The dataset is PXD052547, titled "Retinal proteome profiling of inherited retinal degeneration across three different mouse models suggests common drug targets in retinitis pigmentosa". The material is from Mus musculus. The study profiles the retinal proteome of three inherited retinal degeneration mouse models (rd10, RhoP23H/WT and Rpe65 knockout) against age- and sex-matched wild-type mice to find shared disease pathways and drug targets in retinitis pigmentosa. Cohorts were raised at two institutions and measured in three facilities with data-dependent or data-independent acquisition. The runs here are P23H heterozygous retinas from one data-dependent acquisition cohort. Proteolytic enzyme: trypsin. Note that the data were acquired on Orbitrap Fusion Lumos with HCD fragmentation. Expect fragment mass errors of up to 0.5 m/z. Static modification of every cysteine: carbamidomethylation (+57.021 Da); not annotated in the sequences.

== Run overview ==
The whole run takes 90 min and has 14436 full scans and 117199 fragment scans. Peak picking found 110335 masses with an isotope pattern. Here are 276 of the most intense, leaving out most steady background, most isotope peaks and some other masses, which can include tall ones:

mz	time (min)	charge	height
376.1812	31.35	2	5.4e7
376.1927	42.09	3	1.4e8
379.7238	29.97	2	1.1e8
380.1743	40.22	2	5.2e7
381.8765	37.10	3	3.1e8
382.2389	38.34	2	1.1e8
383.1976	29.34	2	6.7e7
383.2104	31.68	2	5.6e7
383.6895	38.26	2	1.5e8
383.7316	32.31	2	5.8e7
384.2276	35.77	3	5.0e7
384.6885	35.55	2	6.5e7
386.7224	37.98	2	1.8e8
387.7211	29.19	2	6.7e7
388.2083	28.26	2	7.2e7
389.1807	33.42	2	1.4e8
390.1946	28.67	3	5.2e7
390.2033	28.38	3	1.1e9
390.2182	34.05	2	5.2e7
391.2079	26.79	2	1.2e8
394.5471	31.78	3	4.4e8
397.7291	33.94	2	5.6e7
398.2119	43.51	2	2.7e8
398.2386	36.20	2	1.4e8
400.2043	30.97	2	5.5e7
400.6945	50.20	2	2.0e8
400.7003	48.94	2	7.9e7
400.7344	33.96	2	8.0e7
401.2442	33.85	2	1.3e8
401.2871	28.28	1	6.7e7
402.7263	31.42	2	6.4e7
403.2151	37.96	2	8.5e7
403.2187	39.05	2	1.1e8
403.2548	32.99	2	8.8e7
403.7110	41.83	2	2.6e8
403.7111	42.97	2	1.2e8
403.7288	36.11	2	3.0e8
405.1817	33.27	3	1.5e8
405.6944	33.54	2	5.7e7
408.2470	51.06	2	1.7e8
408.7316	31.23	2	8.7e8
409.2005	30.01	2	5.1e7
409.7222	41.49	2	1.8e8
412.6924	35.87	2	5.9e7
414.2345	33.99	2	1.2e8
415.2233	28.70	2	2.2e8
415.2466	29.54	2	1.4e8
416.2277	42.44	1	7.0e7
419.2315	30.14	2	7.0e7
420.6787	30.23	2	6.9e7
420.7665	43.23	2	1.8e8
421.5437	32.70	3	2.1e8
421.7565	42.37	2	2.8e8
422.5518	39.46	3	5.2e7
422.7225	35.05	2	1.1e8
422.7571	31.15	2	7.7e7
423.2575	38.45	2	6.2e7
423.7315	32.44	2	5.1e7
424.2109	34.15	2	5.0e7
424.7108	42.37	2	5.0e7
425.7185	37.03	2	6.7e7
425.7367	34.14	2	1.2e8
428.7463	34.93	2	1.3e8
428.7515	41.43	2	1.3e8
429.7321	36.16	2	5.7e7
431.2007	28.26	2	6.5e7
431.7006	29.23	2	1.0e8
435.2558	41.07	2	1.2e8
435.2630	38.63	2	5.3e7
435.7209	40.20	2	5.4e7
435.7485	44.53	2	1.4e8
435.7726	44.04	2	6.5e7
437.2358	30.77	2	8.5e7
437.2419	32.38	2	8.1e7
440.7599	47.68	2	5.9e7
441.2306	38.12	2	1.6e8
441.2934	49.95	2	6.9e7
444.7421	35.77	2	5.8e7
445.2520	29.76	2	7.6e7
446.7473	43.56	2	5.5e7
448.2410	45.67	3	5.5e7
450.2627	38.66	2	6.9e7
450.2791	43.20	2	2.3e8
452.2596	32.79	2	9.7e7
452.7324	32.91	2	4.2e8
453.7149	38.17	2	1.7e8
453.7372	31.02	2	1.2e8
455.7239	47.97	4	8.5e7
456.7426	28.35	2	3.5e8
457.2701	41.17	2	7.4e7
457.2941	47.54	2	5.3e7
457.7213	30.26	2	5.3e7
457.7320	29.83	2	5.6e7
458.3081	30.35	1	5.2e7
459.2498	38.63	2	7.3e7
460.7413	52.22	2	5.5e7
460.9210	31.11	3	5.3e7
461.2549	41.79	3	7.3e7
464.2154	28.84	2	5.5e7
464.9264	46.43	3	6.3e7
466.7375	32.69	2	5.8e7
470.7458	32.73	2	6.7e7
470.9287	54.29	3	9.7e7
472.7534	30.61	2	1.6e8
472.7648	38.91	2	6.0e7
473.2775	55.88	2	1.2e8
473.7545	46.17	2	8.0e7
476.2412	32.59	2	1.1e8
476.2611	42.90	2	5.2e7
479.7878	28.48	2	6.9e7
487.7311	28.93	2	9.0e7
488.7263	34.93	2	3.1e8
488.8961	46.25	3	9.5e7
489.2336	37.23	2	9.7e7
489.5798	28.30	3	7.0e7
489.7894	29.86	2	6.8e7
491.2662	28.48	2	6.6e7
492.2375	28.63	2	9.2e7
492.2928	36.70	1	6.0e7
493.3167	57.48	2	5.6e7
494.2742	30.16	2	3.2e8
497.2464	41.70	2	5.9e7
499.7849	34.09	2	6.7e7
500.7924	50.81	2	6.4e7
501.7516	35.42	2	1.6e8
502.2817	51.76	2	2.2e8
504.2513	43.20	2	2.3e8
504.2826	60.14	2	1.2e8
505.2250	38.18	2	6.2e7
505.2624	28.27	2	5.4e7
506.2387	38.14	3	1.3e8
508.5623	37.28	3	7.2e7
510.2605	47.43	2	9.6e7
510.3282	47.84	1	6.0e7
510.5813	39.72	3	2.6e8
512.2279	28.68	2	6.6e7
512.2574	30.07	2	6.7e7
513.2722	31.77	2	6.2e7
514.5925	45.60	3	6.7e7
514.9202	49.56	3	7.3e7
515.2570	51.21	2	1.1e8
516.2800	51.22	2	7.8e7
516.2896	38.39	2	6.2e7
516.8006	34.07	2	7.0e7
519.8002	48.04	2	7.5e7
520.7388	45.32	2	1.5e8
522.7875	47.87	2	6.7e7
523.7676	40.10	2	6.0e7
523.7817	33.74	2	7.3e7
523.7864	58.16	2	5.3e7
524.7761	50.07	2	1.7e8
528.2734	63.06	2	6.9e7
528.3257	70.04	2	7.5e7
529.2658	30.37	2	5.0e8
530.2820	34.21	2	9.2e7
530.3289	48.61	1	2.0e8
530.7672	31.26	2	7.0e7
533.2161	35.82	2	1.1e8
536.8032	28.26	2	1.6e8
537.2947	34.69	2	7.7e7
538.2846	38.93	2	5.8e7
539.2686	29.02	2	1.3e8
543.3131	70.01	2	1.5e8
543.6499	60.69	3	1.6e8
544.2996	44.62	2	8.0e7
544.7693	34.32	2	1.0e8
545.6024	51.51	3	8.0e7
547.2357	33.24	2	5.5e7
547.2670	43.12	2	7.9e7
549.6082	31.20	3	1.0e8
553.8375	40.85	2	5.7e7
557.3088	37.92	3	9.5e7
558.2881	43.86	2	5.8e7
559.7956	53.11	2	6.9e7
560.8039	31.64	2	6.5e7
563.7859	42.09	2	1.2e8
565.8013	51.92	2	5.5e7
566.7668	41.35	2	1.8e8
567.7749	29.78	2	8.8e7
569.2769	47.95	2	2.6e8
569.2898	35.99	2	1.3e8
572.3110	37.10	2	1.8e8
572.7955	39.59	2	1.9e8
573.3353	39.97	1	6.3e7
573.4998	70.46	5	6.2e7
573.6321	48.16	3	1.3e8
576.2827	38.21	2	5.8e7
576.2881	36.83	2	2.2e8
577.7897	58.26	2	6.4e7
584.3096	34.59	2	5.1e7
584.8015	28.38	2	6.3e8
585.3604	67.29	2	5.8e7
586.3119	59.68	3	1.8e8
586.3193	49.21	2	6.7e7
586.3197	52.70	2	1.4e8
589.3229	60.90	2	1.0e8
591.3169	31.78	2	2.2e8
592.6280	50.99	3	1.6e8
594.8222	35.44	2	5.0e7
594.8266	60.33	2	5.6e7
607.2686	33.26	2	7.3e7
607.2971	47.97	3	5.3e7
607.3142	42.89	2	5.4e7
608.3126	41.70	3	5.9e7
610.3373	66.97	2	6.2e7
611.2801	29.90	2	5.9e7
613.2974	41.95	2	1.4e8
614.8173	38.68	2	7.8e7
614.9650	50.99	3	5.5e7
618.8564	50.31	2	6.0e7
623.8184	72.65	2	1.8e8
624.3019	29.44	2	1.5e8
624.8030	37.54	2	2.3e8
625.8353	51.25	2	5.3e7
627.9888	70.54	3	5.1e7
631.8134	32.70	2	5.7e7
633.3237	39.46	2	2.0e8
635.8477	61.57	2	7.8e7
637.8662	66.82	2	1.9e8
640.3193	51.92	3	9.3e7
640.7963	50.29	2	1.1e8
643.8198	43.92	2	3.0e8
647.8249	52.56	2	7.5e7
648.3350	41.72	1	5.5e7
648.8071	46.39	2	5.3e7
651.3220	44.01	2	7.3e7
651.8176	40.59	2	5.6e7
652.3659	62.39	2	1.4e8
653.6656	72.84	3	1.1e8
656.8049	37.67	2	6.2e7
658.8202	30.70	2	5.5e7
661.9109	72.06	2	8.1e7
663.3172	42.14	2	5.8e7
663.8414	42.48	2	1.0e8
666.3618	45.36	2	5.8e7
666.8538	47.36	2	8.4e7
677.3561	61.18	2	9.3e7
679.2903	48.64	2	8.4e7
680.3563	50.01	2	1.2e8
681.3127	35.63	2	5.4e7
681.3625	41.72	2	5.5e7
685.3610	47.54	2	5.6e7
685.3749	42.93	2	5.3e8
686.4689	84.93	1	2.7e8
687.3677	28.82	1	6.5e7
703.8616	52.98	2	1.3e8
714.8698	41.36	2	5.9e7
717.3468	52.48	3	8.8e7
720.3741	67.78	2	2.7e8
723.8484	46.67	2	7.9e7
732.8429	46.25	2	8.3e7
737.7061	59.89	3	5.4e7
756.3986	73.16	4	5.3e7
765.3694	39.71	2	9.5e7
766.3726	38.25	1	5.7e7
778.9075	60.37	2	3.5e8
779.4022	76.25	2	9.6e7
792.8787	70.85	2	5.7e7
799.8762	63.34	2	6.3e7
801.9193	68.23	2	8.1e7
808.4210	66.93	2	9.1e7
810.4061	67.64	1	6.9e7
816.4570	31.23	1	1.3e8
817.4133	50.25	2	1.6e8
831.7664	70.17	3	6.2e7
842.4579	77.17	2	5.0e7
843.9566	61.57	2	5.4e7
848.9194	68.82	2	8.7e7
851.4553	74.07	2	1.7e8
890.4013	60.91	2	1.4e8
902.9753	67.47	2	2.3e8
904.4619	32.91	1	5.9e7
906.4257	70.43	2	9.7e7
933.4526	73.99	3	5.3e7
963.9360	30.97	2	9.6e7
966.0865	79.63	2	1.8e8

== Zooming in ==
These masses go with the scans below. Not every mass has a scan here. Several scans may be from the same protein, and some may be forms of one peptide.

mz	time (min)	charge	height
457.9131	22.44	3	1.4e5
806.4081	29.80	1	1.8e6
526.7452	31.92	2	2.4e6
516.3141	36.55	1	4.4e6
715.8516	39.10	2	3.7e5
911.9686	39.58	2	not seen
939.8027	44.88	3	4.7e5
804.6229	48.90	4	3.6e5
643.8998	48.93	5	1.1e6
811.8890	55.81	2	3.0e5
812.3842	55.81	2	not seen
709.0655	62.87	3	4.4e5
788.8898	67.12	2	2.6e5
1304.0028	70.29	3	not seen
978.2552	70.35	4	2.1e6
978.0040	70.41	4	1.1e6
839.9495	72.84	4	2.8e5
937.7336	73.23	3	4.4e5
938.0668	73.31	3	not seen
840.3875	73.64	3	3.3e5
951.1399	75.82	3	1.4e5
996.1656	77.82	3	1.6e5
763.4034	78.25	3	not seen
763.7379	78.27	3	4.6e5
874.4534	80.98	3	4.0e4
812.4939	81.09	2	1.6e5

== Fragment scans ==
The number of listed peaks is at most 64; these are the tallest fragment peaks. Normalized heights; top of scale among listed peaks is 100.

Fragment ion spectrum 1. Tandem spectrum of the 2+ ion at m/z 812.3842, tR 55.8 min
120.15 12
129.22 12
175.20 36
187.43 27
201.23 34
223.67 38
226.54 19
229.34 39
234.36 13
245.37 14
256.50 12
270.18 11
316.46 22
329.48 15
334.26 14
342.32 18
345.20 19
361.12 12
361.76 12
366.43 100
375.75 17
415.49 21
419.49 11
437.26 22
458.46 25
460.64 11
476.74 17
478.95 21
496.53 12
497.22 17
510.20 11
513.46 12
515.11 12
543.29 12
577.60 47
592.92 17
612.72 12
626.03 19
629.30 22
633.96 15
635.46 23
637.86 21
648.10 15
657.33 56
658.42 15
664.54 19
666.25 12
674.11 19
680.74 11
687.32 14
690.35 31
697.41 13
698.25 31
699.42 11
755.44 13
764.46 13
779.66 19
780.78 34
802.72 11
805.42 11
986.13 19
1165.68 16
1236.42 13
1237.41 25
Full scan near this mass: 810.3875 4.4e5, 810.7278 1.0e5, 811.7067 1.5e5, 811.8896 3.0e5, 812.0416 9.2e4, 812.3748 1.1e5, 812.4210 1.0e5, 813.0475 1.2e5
Fragment assignments: 175.20 -> y1, 201.23 -> a2, 229.34 -> b2, 316.46 -> b3, 458.46 -> b5, 577.60 -> y5, 690.35 -> y6, 698.25 -> y13++, 805.42 -> y7, 1165.68 -> y10
Candidate: IDSAAMNDDITTSLR selected as M+1
Confidence in the match: favoured, 75%
Also possible: IDSAAMN[+0.9840]DDITTSLR (outside chance, 10%)
Protein: Exosome complex exonuclease RRP44 (Dis3, Q9CSH3)

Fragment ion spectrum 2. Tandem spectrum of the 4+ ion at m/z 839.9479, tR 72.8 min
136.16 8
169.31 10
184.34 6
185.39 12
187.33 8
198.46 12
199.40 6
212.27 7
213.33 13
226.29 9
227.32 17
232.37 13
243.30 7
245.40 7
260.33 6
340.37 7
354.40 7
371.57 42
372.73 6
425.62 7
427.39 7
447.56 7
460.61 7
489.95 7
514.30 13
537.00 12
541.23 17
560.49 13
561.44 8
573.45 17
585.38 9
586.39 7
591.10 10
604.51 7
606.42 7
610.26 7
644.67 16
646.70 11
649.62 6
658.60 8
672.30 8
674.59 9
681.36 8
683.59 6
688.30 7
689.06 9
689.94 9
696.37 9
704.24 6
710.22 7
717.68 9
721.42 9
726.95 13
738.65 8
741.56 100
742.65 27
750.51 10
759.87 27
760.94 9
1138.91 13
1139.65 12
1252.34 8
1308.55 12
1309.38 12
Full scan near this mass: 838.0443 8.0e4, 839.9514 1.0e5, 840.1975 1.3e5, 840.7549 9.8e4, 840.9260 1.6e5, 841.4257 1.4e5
Fragment assignments: 185.39 -> a2, 213.33 -> b2, 232.37 -> y2, 371.57 -> y7++, 425.62 -> b8++, 541.23 -> y10++, 573.45 -> y5, 646.70 -> y12++, 741.56 -> y7, 742.65 -> y7 isotope, 759.87 -> b20+++, 1138.91 -> b20++, 1308.55 -> b23++
Candidate: VLLSLEHGVWAPNLHFHNPNPEIPALLDGR selected as M+1
Confidence in the match: outside chance, 30%
Also possible: VLLSLEHGVWAPNLHFHNPN[+0.9840]PEIPALLDGR (outside chance, 25%); VLLSLEHGVWAPNLHFHN[+0.9840]PNPEIPALLDGR (outside chance, 15%); VLLSLEHGVWAPN[+0.9840]LHFHNPNPEIPALLDGR (outside chance, 10%)
Protein: Fatty acid synthase (Fasn, P19096), if the peptide is right

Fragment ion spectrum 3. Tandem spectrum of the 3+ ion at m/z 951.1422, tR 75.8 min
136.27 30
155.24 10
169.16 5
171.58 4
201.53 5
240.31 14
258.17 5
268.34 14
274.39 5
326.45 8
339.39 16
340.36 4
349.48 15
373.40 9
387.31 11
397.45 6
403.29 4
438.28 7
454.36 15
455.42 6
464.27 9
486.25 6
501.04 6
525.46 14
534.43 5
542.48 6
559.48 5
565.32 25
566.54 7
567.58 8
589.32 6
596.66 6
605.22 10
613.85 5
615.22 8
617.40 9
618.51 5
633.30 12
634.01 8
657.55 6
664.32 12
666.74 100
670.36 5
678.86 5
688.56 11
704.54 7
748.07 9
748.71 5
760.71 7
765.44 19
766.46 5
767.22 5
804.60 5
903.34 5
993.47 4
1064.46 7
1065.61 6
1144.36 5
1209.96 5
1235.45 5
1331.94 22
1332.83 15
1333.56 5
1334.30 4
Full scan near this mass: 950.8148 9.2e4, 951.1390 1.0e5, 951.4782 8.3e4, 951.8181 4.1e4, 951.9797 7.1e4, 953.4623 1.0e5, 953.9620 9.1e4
Fragment assignments: 136.27 -> Y immonium, 169.16 -> b2-H2O, 349.48 -> y3, 373.40 -> b4, 464.27 -> y4, 486.25 -> b5, 565.32 -> y5, 589.32 -> y11++, 633.30 -> b6, 664.32 -> y6, 666.74 -> y13++, 678.86 -> b13++, 704.54 -> b7, 748.07 -> y14++, 760.71 -> b14++, 765.44 -> y7, 766.46 -> y7 isotope, 903.34 -> b9, 993.47 -> y9, 1064.46 -> y10, 1065.61 -> y10 isotope, 1331.94 -> y13
Candidate: VSGELFAQAPVEQYPGIAVETVTDSSR selected as M+1
Confidence in the match: probable, 85%
Protein: Adaptin ear-binding coat-associated protein 1 (Necap1, Q9CR95)

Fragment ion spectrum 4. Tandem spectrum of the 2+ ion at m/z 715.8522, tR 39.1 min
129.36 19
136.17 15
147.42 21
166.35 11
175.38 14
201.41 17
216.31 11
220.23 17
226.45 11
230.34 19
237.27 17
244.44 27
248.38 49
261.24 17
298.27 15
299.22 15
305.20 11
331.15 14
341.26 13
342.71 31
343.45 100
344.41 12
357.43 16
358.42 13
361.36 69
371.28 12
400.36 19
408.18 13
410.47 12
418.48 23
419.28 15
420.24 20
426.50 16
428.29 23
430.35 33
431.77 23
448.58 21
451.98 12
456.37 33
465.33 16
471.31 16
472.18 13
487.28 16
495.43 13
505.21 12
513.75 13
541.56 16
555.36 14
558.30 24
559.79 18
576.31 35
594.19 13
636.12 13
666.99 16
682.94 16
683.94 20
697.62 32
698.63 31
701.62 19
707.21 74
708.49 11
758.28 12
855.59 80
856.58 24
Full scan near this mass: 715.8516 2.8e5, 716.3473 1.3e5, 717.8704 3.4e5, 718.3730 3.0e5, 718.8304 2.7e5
Fragment assignments: 129.36 -> y1-H2O, 147.42 -> y1, 220.23 -> a2, 226.45 -> y2-H2O, 230.34 -> b2-H2O, 244.44 -> y2, 248.38 -> b2, 343.45 -> b3-H2O, 361.36 -> b3, 418.48 -> y4, 430.35 -> b4-H2O, 448.58 -> b4, 576.31 -> b5, 636.12 -> y13++, 701.62 -> y7, 707.21 -> precursor-H2O++, 855.59 -> y9, 856.58 -> y9 isotope
Candidate: CSLSQPGPSVSSPK
Confidence in the match: secure, 99%
Protein: Nesprin-1 (Syne1, Q6ZWR6)

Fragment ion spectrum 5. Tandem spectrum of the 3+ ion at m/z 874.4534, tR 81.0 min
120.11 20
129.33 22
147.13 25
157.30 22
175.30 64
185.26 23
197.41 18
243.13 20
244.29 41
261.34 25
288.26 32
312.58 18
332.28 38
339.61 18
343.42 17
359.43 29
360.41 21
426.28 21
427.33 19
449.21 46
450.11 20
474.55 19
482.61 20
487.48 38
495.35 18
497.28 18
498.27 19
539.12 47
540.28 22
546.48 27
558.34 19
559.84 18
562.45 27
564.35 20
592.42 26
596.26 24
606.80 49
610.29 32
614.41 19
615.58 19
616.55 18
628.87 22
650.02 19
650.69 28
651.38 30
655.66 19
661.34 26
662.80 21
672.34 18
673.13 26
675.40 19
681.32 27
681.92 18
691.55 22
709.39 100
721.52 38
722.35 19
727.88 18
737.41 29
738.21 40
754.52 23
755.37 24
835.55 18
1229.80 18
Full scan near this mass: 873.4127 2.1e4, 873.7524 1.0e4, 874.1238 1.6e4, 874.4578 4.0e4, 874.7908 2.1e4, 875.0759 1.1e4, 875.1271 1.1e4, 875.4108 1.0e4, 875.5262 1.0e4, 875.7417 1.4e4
Fragment assignments: 157.30 -> y1-H2O, 175.30 -> y1, 244.29 -> y4++, 288.26 -> y2, 359.43 -> y3, 426.28 -> b5, 482.61 -> y8++, 487.48 -> y4, 539.12 -> y9++, 681.32 -> b14++, 721.52 -> y6, 722.35 -> y6 isotope, 835.55 -> y7
Candidate: GPSIALDTACSSSLLALQNAYQAIR selected as M+1
Confidence in the match: probable, 85%
Protein: Fatty acid synthase (Fasn, P19096)

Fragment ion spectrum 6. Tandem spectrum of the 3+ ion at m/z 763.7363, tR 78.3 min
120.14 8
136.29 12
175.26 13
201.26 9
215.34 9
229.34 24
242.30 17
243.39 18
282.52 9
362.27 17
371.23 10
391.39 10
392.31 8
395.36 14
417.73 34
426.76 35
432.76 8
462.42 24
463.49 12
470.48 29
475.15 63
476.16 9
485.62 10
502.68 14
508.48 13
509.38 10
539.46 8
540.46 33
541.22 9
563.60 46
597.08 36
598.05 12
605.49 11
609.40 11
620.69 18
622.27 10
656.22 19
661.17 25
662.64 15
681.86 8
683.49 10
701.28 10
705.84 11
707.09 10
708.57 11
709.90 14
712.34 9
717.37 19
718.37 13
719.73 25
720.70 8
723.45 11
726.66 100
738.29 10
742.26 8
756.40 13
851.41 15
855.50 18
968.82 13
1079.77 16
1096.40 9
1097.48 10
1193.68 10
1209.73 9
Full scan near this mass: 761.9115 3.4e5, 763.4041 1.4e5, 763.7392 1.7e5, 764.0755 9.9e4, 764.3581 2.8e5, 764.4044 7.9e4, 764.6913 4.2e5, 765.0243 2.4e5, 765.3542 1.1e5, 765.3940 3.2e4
Fragment assignments: 136.29 -> Y immonium, 175.26 -> y1, 282.52 -> b3 or y5++, 391.39 -> y3, 395.36 -> b4, 462.42 -> y4, 475.15 -> b9++, 508.48 -> b5, 540.46 -> b10++, 563.60 -> y5, 597.08 -> b11++, 605.49 -> y10++ or b6-NH3, 661.17 -> b12++, 708.57 -> y6-H2O or b13-H2O++, 719.73 -> y12++, 723.45 -> b7, 726.66 -> y6, 855.50 -> y7, 968.82 -> y8, 1079.77 -> b10, 1209.73 -> y10
Candidate: IPALLNTQPMLQLEYTATDR selected as M+1
Confidence in the match: probable, 85%
Protein: Fatty acid synthase (Fasn, P19096)

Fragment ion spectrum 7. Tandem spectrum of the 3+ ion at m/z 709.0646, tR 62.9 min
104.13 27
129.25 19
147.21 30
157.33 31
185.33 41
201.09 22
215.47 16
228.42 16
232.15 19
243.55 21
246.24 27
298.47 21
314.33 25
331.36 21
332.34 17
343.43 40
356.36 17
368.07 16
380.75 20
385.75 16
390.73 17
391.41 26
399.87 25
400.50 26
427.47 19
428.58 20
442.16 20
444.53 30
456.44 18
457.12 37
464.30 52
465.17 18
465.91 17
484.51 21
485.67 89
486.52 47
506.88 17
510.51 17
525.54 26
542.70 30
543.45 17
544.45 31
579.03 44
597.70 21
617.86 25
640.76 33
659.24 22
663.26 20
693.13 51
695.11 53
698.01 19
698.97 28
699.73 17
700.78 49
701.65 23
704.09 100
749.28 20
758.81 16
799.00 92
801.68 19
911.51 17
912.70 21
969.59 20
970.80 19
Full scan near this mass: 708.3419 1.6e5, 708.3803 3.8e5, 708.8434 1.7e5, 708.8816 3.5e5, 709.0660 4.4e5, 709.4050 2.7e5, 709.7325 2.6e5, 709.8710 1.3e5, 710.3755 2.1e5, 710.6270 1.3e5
Fragment assignments: 129.25 -> y1-H2O, 147.21 -> y1, 157.33 -> a2, 185.33 -> b2, 400.50 -> b4, 457.12 -> b8++, 799.00 -> y14++, 912.70 -> b8
Candidate: ALQSEVRKLQTAVSQQPNK
Confidence in the match: probable, 90%
Protein: Kinectin (Ktn1, Q61595)

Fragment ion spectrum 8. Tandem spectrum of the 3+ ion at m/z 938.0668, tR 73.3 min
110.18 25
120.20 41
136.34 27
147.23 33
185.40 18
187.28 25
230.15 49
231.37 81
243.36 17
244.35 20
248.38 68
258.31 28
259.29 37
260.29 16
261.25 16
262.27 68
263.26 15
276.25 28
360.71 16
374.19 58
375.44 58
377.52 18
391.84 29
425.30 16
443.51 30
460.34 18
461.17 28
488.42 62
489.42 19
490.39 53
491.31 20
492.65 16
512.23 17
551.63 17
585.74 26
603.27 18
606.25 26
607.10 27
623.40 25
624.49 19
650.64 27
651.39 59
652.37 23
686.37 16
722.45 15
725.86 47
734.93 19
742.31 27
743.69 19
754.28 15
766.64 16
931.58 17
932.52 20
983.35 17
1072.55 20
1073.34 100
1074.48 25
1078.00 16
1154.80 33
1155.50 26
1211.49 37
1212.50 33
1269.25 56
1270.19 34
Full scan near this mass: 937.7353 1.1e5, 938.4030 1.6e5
Fragment assignments: 110.18 -> H immonium, 120.20 -> F immonium, 147.23 -> y1, 248.38 -> a2, 258.31 -> b2-H2O, 262.27 -> y2, 276.25 -> b2, 375.44 -> y3, 490.39 -> y4, 491.31 -> y4 isotope, 651.39 -> b5-H2O, 766.64 -> y6, 932.52 -> precursor-H2O+++, 1072.55 -> y18++, 1211.49 -> y20++, 1269.25 -> y21++
Candidate: QFDN[+0.9840]YGEEFTMHDTIGCYLDIDK
Confidence in the match: outside chance, 35%
Also possible: QFDNYGEEFTMHDTIGCYLDIDK selected as M+1 (outside chance, 20%); Q[+0.9840]FDNYGEEFTMHDTIGCYLDIDK (outside chance, 15%)
Protein: ATP-dependent RNA helicase DDX1 (Ddx1, Q91VR5), if the peptide is right

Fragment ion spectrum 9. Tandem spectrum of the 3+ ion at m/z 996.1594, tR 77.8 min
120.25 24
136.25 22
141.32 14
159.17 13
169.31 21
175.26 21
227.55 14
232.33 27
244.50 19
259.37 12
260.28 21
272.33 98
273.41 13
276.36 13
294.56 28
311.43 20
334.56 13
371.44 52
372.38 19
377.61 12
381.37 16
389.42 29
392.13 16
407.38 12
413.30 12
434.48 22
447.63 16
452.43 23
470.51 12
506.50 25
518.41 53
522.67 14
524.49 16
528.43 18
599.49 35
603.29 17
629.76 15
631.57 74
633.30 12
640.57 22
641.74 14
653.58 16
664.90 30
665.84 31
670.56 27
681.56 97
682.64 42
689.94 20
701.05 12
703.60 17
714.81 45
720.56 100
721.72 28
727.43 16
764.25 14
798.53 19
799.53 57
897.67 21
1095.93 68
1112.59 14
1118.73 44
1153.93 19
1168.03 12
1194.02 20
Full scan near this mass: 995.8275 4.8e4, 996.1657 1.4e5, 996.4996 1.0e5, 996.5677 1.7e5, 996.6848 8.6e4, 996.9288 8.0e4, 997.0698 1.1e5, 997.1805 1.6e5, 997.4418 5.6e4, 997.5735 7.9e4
Fragment assignments: 136.25 -> Y immonium, 175.26 -> y1, 272.33 -> y2, 371.44 -> y3, 372.38 -> y3 isotope, 452.43 -> y4-H2O, 470.51 -> y4, 633.30 -> b6, 681.56 -> y6, 682.64 -> y6 isotope, 714.81 -> b13++, 1153.93 -> b20++
Candidate: AVYLGELSHDQ[+0.9840]DVVEYIMNQPNVVPR
Confidence in the match: uncertain, 45%
Also possible: AVYLGELSHDQDVVEYIMNQPNVVPR selected as M+1 (outside chance, 25%); AVYLGELSHDQDVVEYIMNQ[+0.9840]PNVVPR (outside chance, 5%); AVYLGELSHDQDVVEYIMN[+0.9840]QPNVVPR (outside chance, 5%)
Protein: UDP-glucose:glycoprotein glucosyltransferase 1 (Uggt1, Q6P5E4)

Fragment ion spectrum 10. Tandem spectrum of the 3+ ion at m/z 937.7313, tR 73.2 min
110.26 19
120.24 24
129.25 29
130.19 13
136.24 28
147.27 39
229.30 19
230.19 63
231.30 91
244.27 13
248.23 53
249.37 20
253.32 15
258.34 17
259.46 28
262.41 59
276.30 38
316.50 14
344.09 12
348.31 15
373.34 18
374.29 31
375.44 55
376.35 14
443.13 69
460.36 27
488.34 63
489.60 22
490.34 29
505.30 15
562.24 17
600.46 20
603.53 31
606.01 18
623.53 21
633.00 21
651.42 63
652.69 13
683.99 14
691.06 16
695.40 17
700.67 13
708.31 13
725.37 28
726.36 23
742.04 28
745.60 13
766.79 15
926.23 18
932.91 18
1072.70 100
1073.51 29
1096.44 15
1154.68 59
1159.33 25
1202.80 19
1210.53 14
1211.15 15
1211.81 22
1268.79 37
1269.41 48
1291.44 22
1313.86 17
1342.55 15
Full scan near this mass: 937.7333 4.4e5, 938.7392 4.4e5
Fragment assignments: 110.26 -> H immonium, 120.24 -> F immonium, 129.25 -> y1-H2O, 136.24 -> Y immonium, 147.27 -> y1, 244.27 -> y2-H2O, 248.23 -> a2, 258.34 -> b2-H2O, 262.41 -> y2, 276.30 -> b2, 373.34 -> b3-H2O, 374.29 -> b3-NH3, 375.44 -> y3, 376.35 -> y3 isotope, 488.34 -> b4-NH3, 490.34 -> y4, 505.30 -> b4, 603.53 -> y5, 651.42 -> b5-NH3, 708.31 -> b6-NH3, 725.37 -> b6, 1072.70 -> y18++, 1211.15 -> y20++, 1268.79 -> y21++, 1342.55 -> y22++
Candidate: QFDNYGEEFTMHDTIGCYLDIDK
Confidence in the match: secure, 99%
Protein: ATP-dependent RNA helicase DDX1 (Ddx1, Q91VR5)

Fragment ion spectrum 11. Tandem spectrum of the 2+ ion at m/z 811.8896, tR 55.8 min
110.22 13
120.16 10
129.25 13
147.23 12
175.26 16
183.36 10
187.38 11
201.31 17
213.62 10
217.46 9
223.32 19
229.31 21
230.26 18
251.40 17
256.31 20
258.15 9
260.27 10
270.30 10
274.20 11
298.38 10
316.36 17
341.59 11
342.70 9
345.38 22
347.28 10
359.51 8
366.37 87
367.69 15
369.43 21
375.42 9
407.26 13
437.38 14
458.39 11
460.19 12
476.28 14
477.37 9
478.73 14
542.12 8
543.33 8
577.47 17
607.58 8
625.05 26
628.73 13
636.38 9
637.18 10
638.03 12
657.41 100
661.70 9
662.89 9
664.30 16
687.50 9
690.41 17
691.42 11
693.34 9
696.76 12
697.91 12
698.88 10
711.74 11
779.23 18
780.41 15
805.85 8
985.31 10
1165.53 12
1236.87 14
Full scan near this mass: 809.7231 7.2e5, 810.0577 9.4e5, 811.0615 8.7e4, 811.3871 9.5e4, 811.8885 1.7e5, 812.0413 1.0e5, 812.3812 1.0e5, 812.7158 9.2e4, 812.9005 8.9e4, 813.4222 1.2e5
Fragment assignments: 175.26 -> y1, 201.31 -> a2, 229.31 -> b2, 270.30 -> y2-H2O, 298.38 -> b3-H2O, 316.36 -> b3, 369.43 -> b4-H2O, 375.42 -> y3, 458.39 -> b5, 476.28 -> y4, 577.47 -> y5, 690.41 -> y6, 1165.53 -> y10, 1236.87 -> y11
Candidate: IDSAAMNDDITTSLR
Confidence in the match: secure, 99%
Protein: Exosome complex exonuclease RRP44 (Dis3, Q9CSH3)

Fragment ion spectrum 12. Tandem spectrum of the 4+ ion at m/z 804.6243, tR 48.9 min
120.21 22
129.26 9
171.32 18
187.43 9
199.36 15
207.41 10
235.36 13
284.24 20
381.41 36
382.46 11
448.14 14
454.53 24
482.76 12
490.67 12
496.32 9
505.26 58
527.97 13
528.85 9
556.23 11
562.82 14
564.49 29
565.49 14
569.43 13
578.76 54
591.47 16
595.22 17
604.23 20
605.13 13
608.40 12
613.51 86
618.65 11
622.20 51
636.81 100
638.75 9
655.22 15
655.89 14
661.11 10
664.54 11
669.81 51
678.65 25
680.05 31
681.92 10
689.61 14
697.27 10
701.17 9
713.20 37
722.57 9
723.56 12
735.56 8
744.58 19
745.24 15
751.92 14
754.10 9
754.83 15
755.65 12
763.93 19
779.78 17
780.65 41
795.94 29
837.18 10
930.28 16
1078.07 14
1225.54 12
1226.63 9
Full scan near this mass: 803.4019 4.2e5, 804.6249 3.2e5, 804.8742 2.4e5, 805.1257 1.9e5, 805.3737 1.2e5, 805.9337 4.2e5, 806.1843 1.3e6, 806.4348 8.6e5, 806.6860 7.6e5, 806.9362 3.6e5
Fragment assignments: 120.21 -> F immonium, 129.26 -> y1-H2O, 171.32 -> a2, 199.36 -> b2, 284.24 -> y2, 381.41 -> y3, 382.46 -> y3 isotope, 505.26 -> b9++, 578.76 -> b10++, 636.81 -> y6, 680.05 -> y13++, 722.57 -> b13++, 744.58 -> y14++
Candidate: TPSELHN[+0.9840]DNFSLSTIAEGSHPNDDPSAPHK
Confidence in the match: probable, 85%
Protein: a variant or close relative of Chondroitin sulfate proteoglycan 5 (Cspg5, Q71M36)

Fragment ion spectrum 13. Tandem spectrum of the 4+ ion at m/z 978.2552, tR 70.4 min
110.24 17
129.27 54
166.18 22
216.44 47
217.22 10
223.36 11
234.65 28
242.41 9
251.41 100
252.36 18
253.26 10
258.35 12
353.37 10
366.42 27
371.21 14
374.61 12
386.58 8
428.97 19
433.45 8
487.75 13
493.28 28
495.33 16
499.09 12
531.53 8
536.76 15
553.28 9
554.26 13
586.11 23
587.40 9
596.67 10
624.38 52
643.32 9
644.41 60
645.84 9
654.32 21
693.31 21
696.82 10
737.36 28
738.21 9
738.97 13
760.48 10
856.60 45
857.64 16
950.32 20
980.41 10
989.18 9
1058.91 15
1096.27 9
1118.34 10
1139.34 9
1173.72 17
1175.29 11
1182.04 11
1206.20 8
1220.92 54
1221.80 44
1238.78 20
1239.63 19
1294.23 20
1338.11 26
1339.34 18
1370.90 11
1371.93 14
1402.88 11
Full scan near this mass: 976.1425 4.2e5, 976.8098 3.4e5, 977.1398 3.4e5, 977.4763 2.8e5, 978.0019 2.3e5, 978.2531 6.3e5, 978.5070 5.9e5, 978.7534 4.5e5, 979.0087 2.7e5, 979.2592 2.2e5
Fragment assignments: 110.24 -> H immonium, 223.36 -> a2, 251.41 -> b2, 366.42 -> b3, 428.97 -> y8++, 433.45 -> b7++, 495.33 -> b4, 531.53 -> y5, 586.11 -> y11++, 624.38 -> b5, 644.41 -> y6, 737.36 -> b6, 738.21 -> b6 isotope, 856.60 -> y8, 857.64 -> y8 isotope, 989.18 -> y18++, 1058.91 -> y28+++, 1118.34 -> y20++, 1206.20 -> b20++, 1220.92 -> y32+++, 1238.78 -> y22++, 1370.90 -> b23++
Candidate: LHDEEIQELQAQIQEQ[+0.9840]HVQIDVDVSKPDLTAALR
Confidence in the match: outside chance, 30%
Also possible: LHDEEIQELQAQIQ[+0.9840]EQHVQIDVDVSKPDLTAALR (outside chance, 20%); LHDEEIQELQAQIQEQHVQ[+0.9840]IDVDVSKPDLTAALR (outside chance, 15%); LHDEEIQELQAQIQEQHVQIDVDVSKPDLTAALR selected as M+1 (outside chance, 15%)
Protein: Vimentin (Vim, P20152)

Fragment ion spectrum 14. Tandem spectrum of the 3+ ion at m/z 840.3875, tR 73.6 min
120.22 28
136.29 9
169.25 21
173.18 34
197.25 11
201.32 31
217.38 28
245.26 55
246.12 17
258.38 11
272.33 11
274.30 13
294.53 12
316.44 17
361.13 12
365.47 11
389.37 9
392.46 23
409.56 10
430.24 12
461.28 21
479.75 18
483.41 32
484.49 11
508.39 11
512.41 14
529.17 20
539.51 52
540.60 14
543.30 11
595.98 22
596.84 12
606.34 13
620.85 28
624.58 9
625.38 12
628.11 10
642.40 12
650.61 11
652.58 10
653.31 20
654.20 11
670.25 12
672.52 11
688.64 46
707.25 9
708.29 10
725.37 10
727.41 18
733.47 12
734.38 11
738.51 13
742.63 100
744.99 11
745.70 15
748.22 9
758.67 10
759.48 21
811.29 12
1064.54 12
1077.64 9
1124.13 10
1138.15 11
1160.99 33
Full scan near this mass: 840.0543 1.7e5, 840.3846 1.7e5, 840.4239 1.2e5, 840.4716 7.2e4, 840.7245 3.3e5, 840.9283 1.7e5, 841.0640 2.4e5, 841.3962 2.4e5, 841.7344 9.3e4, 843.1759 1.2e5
Fragment assignments: 120.22 -> F immonium, 136.29 -> Y immonium, 245.26 -> b2, 272.33 -> y2, 392.46 -> b3, 461.28 -> b4-H2O, 483.41 -> y4, 484.49 -> y4 isotope, 539.51 -> y9++, 595.98 -> y10++, 642.40 -> b5, 653.31 -> y11++, 688.64 -> y12++, 745.70 -> y13++, 759.48 -> y19+++, 811.29 -> y14++, 1064.54 -> y18++, 1077.64 -> y9, 1138.15 -> y19++
Candidate: DEFSYQEMIAN[+0.9840]LPLCSHPNPR
Confidence in the match: favoured, 65%
Also possible: DEFSYQEMIANLPLCSHPNPR selected as M+1 (outside chance, 20%); DEFSYQ[+0.9840]EMIANLPLCSHPNPR (outside chance, 5%)
Protein: Spermidine synthase (Srm, Q64674)

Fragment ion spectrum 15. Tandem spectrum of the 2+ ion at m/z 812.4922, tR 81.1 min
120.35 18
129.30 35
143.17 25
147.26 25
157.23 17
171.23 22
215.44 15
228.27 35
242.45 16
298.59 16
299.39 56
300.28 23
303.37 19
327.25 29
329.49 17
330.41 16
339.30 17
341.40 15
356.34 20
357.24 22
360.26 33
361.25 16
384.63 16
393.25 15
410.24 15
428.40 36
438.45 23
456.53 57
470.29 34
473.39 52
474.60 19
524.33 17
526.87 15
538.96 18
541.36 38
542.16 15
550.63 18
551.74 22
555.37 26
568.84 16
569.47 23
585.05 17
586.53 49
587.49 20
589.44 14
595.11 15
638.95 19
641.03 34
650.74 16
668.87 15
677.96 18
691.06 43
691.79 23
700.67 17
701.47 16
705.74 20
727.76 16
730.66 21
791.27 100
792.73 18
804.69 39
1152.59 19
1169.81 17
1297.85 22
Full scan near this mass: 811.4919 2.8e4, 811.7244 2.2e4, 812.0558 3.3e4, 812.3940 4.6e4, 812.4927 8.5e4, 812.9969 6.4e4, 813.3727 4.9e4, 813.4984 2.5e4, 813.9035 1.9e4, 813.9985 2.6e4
Fragment assignments: -
Candidate: not identified

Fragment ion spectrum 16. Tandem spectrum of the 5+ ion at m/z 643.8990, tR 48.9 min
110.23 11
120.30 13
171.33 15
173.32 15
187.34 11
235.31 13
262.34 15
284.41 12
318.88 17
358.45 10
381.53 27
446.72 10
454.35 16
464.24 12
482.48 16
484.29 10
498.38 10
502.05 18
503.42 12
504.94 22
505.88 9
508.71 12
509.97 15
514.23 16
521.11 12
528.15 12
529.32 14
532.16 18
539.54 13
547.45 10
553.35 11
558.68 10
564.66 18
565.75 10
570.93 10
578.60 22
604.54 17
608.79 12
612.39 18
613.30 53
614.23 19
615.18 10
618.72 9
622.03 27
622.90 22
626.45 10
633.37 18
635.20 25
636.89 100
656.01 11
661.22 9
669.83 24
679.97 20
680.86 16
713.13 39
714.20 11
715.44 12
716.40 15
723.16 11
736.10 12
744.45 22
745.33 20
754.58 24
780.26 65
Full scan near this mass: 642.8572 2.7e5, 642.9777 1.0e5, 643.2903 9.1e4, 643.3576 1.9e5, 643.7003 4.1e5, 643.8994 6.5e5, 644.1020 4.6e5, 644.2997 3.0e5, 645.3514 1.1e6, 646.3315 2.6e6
Fragment assignments: -
Candidate: unidentified

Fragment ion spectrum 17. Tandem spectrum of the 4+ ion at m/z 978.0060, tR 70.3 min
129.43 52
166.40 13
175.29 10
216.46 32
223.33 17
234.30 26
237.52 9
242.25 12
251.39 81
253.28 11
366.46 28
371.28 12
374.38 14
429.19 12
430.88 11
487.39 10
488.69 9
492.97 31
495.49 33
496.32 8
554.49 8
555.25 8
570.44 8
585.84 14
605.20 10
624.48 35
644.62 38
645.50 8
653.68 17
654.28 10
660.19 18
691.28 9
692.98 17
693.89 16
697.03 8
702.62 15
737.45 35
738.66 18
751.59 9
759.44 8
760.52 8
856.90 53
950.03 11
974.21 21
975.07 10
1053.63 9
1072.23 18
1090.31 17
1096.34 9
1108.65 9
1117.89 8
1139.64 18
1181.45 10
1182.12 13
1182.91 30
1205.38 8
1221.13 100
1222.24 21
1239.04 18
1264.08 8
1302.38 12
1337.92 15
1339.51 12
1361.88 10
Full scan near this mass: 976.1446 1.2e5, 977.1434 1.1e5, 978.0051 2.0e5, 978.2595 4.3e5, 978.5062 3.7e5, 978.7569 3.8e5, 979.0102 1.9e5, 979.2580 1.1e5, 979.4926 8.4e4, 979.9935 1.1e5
Fragment assignments: 175.29 -> y1, 223.33 -> a2, 251.39 -> b2, 366.46 -> b3, 429.19 -> y8++, 492.97 -> y9++, 495.49 -> b4, 496.32 -> b4 isotope, 554.49 -> b9++, 624.48 -> b5, 644.62 -> y6, 645.50 -> y6 isotope, 660.19 -> y18+++, 737.45 -> b6, 759.44 -> y7, 856.90 -> y8, 1096.34 -> y29+++, 1117.89 -> y20++, 1182.12 -> y21++, 1302.38 -> y23++, 1337.92 -> y24++
Candidate: LHDEEIQELQAQIQEQHVQIDVDVSKPDLTAALR
Confidence in the match: secure, 99%
Protein: Vimentin (Vim, P20152)

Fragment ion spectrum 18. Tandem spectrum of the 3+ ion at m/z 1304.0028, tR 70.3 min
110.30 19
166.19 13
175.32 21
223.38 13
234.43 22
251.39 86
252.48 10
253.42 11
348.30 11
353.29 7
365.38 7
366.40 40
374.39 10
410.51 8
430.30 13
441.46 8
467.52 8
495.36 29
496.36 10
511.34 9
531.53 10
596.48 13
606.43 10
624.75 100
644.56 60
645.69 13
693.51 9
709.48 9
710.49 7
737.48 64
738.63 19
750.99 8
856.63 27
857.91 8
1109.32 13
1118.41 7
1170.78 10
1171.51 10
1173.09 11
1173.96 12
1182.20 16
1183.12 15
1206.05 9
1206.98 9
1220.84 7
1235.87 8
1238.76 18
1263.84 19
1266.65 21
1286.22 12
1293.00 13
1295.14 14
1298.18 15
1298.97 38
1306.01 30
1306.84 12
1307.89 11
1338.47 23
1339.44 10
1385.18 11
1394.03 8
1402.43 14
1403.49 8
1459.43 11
Fragment assignments: 110.30 -> H immonium, 175.32 -> y1, 223.38 -> a2, 251.39 -> b2, 348.30 -> b3-H2O, 366.40 -> b3, 430.30 -> y4, 467.52 -> a4, 495.36 -> b4, 496.36 -> b4 isotope, 531.53 -> y5, 606.43 -> b5-H2O, 644.56 -> y6, 645.69 -> y6 isotope, 737.48 -> b6, 738.63 -> b6 isotope, 856.63 -> y8, 1109.32 -> y20-H2O++, 1118.41 -> y20++, 1170.78 -> y11, 1182.20 -> y21++, 1206.05 -> b20++, 1220.84 -> y32+++, 1235.87 -> b10, 1238.76 -> y22++, 1263.84 -> b21++, 1266.65 -> y33+++, 1298.18 -> precursor-H2O+++, 1338.47 -> y24++, 1402.43 -> y25++
Candidate: LHDEEIQELQAQIQEQ[+0.9840]HVQIDVDVSKPDLTAALR
Confidence in the match: outside chance, 35%
Also possible: LHDEEIQELQAQIQEQHVQ[+0.9840]IDVDVSKPDLTAALR (outside chance, 30%); LHDEEIQELQAQIQ[+0.9840]EQHVQIDVDVSKPDLTAALR (outside chance, 25%)
Protein: Vimentin (Vim, P20152)

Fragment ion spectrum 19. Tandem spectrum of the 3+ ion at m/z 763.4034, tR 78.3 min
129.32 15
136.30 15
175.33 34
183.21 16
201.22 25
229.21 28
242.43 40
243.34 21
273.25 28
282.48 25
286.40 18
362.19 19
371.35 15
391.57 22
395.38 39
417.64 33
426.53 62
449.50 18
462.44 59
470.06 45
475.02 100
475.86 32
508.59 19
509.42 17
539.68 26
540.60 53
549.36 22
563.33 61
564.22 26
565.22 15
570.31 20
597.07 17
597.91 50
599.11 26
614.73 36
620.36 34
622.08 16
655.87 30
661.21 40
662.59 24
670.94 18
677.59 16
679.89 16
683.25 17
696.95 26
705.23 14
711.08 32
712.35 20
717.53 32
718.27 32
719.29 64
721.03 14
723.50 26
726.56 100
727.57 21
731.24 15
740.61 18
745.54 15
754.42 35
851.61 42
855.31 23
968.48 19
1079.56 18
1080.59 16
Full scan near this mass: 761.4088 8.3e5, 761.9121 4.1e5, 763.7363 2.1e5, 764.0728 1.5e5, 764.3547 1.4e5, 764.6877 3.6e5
Fragment assignments: 136.30 -> Y immonium, 175.33 -> y1, 183.21 -> a2, 282.48 -> y5++ or b3, 391.57 -> y3, 395.38 -> b4, 462.44 -> y4, 508.59 -> b5, 540.60 -> b10++, 563.33 -> y5, 564.22 -> y5 isotope, 661.21 -> b12++, 670.94 -> y11++, 717.53 -> b13++, 719.29 -> y12++, 723.50 -> b7, 726.56 -> y6, 727.57 -> y6 isotope, 851.61 -> b8, 968.48 -> y8
Candidate: IPALLNTQPMLQLEYTATDR
Confidence in the match: secure, 98%
Protein: Fatty acid synthase (Fasn, P19096)

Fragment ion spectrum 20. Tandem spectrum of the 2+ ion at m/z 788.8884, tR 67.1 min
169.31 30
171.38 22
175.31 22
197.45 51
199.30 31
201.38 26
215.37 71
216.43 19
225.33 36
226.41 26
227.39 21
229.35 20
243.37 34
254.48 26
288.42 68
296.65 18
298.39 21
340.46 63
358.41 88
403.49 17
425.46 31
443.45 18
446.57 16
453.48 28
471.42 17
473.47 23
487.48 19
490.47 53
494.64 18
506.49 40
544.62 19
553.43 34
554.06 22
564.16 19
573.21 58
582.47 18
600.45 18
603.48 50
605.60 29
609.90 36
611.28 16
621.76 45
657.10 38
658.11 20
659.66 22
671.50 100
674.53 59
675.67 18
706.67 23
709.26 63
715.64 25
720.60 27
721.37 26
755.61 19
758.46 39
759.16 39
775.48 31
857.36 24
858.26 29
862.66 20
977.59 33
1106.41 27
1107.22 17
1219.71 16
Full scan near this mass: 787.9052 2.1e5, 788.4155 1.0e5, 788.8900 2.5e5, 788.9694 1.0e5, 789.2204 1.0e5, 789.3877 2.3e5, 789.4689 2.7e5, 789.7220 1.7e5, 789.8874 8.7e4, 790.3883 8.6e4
Fragment assignments: 175.31 -> y1, 215.37 -> a2, 225.33 -> b2-H2O, 243.37 -> b2, 288.42 -> y2, 358.41 -> b3, 403.49 -> y3, 443.45 -> a4, 453.48 -> b4-H2O, 471.42 -> b4, 473.47 -> y4-NH3, 490.47 -> y4, 554.06 -> y10++, 582.47 -> b5-H2O, 600.45 -> b5, 603.48 -> y5, 674.53 -> y6, 675.67 -> y6 isotope, 715.64 -> b6 or y13-H2O++, 775.48 -> y7, 862.66 -> y8, 977.59 -> y9, 1219.71 -> y11
Candidate: ELDLEDSTALSDLR
Confidence in the match: secure, 99%
Protein: Nesprin-1 (Syne1, Q6ZWR6)

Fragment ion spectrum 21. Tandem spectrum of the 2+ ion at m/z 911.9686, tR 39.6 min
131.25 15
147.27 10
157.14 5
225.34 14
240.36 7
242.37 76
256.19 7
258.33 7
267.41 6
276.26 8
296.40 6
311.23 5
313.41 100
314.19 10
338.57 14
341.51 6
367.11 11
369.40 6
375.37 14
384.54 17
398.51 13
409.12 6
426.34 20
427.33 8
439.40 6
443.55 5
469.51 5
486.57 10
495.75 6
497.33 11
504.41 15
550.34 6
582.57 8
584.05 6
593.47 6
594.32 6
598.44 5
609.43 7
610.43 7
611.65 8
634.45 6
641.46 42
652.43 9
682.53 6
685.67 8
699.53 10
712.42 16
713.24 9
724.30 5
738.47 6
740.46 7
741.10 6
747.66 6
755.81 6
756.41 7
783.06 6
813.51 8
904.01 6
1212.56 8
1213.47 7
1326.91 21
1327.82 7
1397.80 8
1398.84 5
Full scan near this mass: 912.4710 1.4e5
Fragment assignments: 147.27 -> y1, 225.34 -> b2-NH3, 242.37 -> b2, 258.33 -> y2-H2O, 276.26 -> y2, 296.40 -> b3-NH3, 313.41 -> b3, 375.37 -> y3, 398.51 -> a4, 426.34 -> b4, 427.33 -> b4 isotope, 497.33 -> b5, 504.41 -> y4, 593.47 -> b6-H2O, 611.65 -> b6, 641.46 -> y5, 699.53 -> y13++, 712.42 -> y6, 713.24 -> y6 isotope, 740.46 -> b7, 813.51 -> y7, 1212.56 -> y11, 1213.47 -> y11 isotope, 1326.91 -> y12, 1327.82 -> y12 isotope, 1397.80 -> y13, 1398.84 -> y13 isotope
Candidate: LQALANEQAATAHEVEK
Confidence in the match: secure, 99%
Protein: a variant or close relative of Kinectin (Ktn1, Q61595)

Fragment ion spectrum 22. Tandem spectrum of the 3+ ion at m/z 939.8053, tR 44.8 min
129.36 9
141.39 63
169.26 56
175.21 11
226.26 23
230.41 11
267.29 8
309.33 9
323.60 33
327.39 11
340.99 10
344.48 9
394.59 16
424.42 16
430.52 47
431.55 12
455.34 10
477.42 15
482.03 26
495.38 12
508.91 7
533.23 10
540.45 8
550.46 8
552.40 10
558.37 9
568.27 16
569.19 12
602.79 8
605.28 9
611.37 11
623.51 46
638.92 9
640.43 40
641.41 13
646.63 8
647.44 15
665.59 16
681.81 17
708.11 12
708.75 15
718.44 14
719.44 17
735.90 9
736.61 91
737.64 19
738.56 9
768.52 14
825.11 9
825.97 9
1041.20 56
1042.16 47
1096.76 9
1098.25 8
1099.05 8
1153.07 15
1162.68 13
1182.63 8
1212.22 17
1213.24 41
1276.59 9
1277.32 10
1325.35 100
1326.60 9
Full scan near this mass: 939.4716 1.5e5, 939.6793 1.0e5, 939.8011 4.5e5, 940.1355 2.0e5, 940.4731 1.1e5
Fragment assignments: 141.39 -> a2, 169.26 -> b2, 175.21 -> y1, 430.52 -> y4, 431.55 -> y4 isotope, 477.42 -> b5-H2O, 482.03 -> y10++, 495.38 -> b5, 623.51 -> b6, 640.43 -> y6, 641.41 -> y6 isotope, 736.61 -> b7, 737.64 -> b7 isotope, 768.52 -> y8, 1041.20 -> y24++, 1212.22 -> y27++, 1276.59 -> y28++
Candidate: APPQTQLPSGASSGTGSASATHGGAPLPGTR selected as M+1
Confidence in the match: probable, 90%
Protein: Large proline-rich protein BAG6 (Bag6, Q9Z1R2)

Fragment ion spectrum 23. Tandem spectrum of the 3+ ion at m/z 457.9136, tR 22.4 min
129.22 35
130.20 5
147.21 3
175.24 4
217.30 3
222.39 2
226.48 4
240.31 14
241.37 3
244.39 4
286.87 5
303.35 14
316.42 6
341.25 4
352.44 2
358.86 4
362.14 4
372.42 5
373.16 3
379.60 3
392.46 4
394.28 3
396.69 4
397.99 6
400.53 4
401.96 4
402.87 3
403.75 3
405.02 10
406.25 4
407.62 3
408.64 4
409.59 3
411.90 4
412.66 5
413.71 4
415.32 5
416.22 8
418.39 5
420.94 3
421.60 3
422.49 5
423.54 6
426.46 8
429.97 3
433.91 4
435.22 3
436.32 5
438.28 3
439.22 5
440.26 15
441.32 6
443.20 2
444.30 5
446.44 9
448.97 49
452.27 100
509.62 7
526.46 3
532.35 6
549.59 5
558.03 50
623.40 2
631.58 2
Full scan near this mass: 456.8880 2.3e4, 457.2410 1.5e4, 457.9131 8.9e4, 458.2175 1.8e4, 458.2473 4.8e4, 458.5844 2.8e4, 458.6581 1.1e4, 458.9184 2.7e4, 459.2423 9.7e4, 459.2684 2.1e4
Fragment assignments: 240.31 -> b2-H2O, 303.35 -> y2, 452.27 -> precursor-H2O+++, 532.35 -> y4, 558.03 -> y9++
Candidate: EKPKEEVNDKR
Confidence in the match: probable, 95%
Protein: Polycomb complex protein BMI-1 (Bmi1, P25916)

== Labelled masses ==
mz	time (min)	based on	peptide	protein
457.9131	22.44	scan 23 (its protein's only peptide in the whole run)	EKPKEEVNDKR	Bmi1 (rests on one peptide)
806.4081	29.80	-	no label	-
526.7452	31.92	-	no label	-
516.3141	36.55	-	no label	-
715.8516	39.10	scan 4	CSLSQPGPSVSSPK	Syne1
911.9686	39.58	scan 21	LQALANEQAATAHEVEK	a variant or close relative of Ktn1
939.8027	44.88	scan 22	APPQTQLPSGASSGTGSASATHGGAPLPGTR selected as M+1	Bag6
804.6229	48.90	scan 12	TPSELHN[+0.9840]DNFSLSTIAEGSHPNDDPSAPHK	a variant or close relative of Cspg5
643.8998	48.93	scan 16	no label	-
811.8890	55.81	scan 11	IDSAAMNDDITTSLR	Dis3
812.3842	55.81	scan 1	IDSAAMNDDITTSLR selected as M+1 (uncertain)	Dis3
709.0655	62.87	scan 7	ALQSEVRKLQTAVSQQPNK	Ktn1
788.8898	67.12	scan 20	ELDLEDSTALSDLR	Syne1
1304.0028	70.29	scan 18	LHDEEIQELQAQIQEQ[+0.9840]HVQIDVDVSKPDLTAALR (site uncertain)	Vim
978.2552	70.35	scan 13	LHDEEIQELQAQIQEQ[+0.9840]HVQIDVDVSKPDLTAALR (modification uncertain)	Vim
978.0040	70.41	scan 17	LHDEEIQELQAQIQEQHVQIDVDVSKPDLTAALR	Vim
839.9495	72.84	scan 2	VLLSLEHGVWAPNLHFHNPNPEIPALLDGR selected as M+1 (only a guess)	Fasn, if the peptide is right
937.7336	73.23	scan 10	QFDNYGEEFTMHDTIGCYLDIDK	Ddx1
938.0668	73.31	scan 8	QFDN[+0.9840]YGEEFTMHDTIGCYLDIDK (only a guess)	Ddx1, if the peptide is right
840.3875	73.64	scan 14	DEFSYQEMIAN[+0.9840]LPLCSHPNPR (modification uncertain)	Srm
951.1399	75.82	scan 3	VSGELFAQAPVEQYPGIAVETVTDSSR selected as M+1	Necap1
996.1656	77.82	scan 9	AVYLGELSHDQ[+0.9840]DVVEYIMNQPNVVPR (modification uncertain)	Uggt1
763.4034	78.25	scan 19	IPALLNTQPMLQLEYTATDR	Fasn
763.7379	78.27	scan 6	IPALLNTQPMLQLEYTATDR selected as M+1	Fasn
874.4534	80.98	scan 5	GPSIALDTACSSSLLALQNAYQAIR selected as M+1	Fasn
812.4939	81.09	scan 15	no label	-

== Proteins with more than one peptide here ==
- Scans 4 and 20: 2 peptides of Nesprin-1 (Syne1, Q6ZWR6). These scans cover residues 8230-8243 and 8705-8718 of its 8799 residues.
- Scans 5, 6 and 19: 2 peptides of Fatty acid synthase (Fasn, P19096). These scans cover residues 152-176 and 1251-1270 of its 2504 residues. Scan 2 may belong here too.
- Scans 7 and 21: 2 peptides of Kinectin (Ktn1, Q61595) or of its close relatives.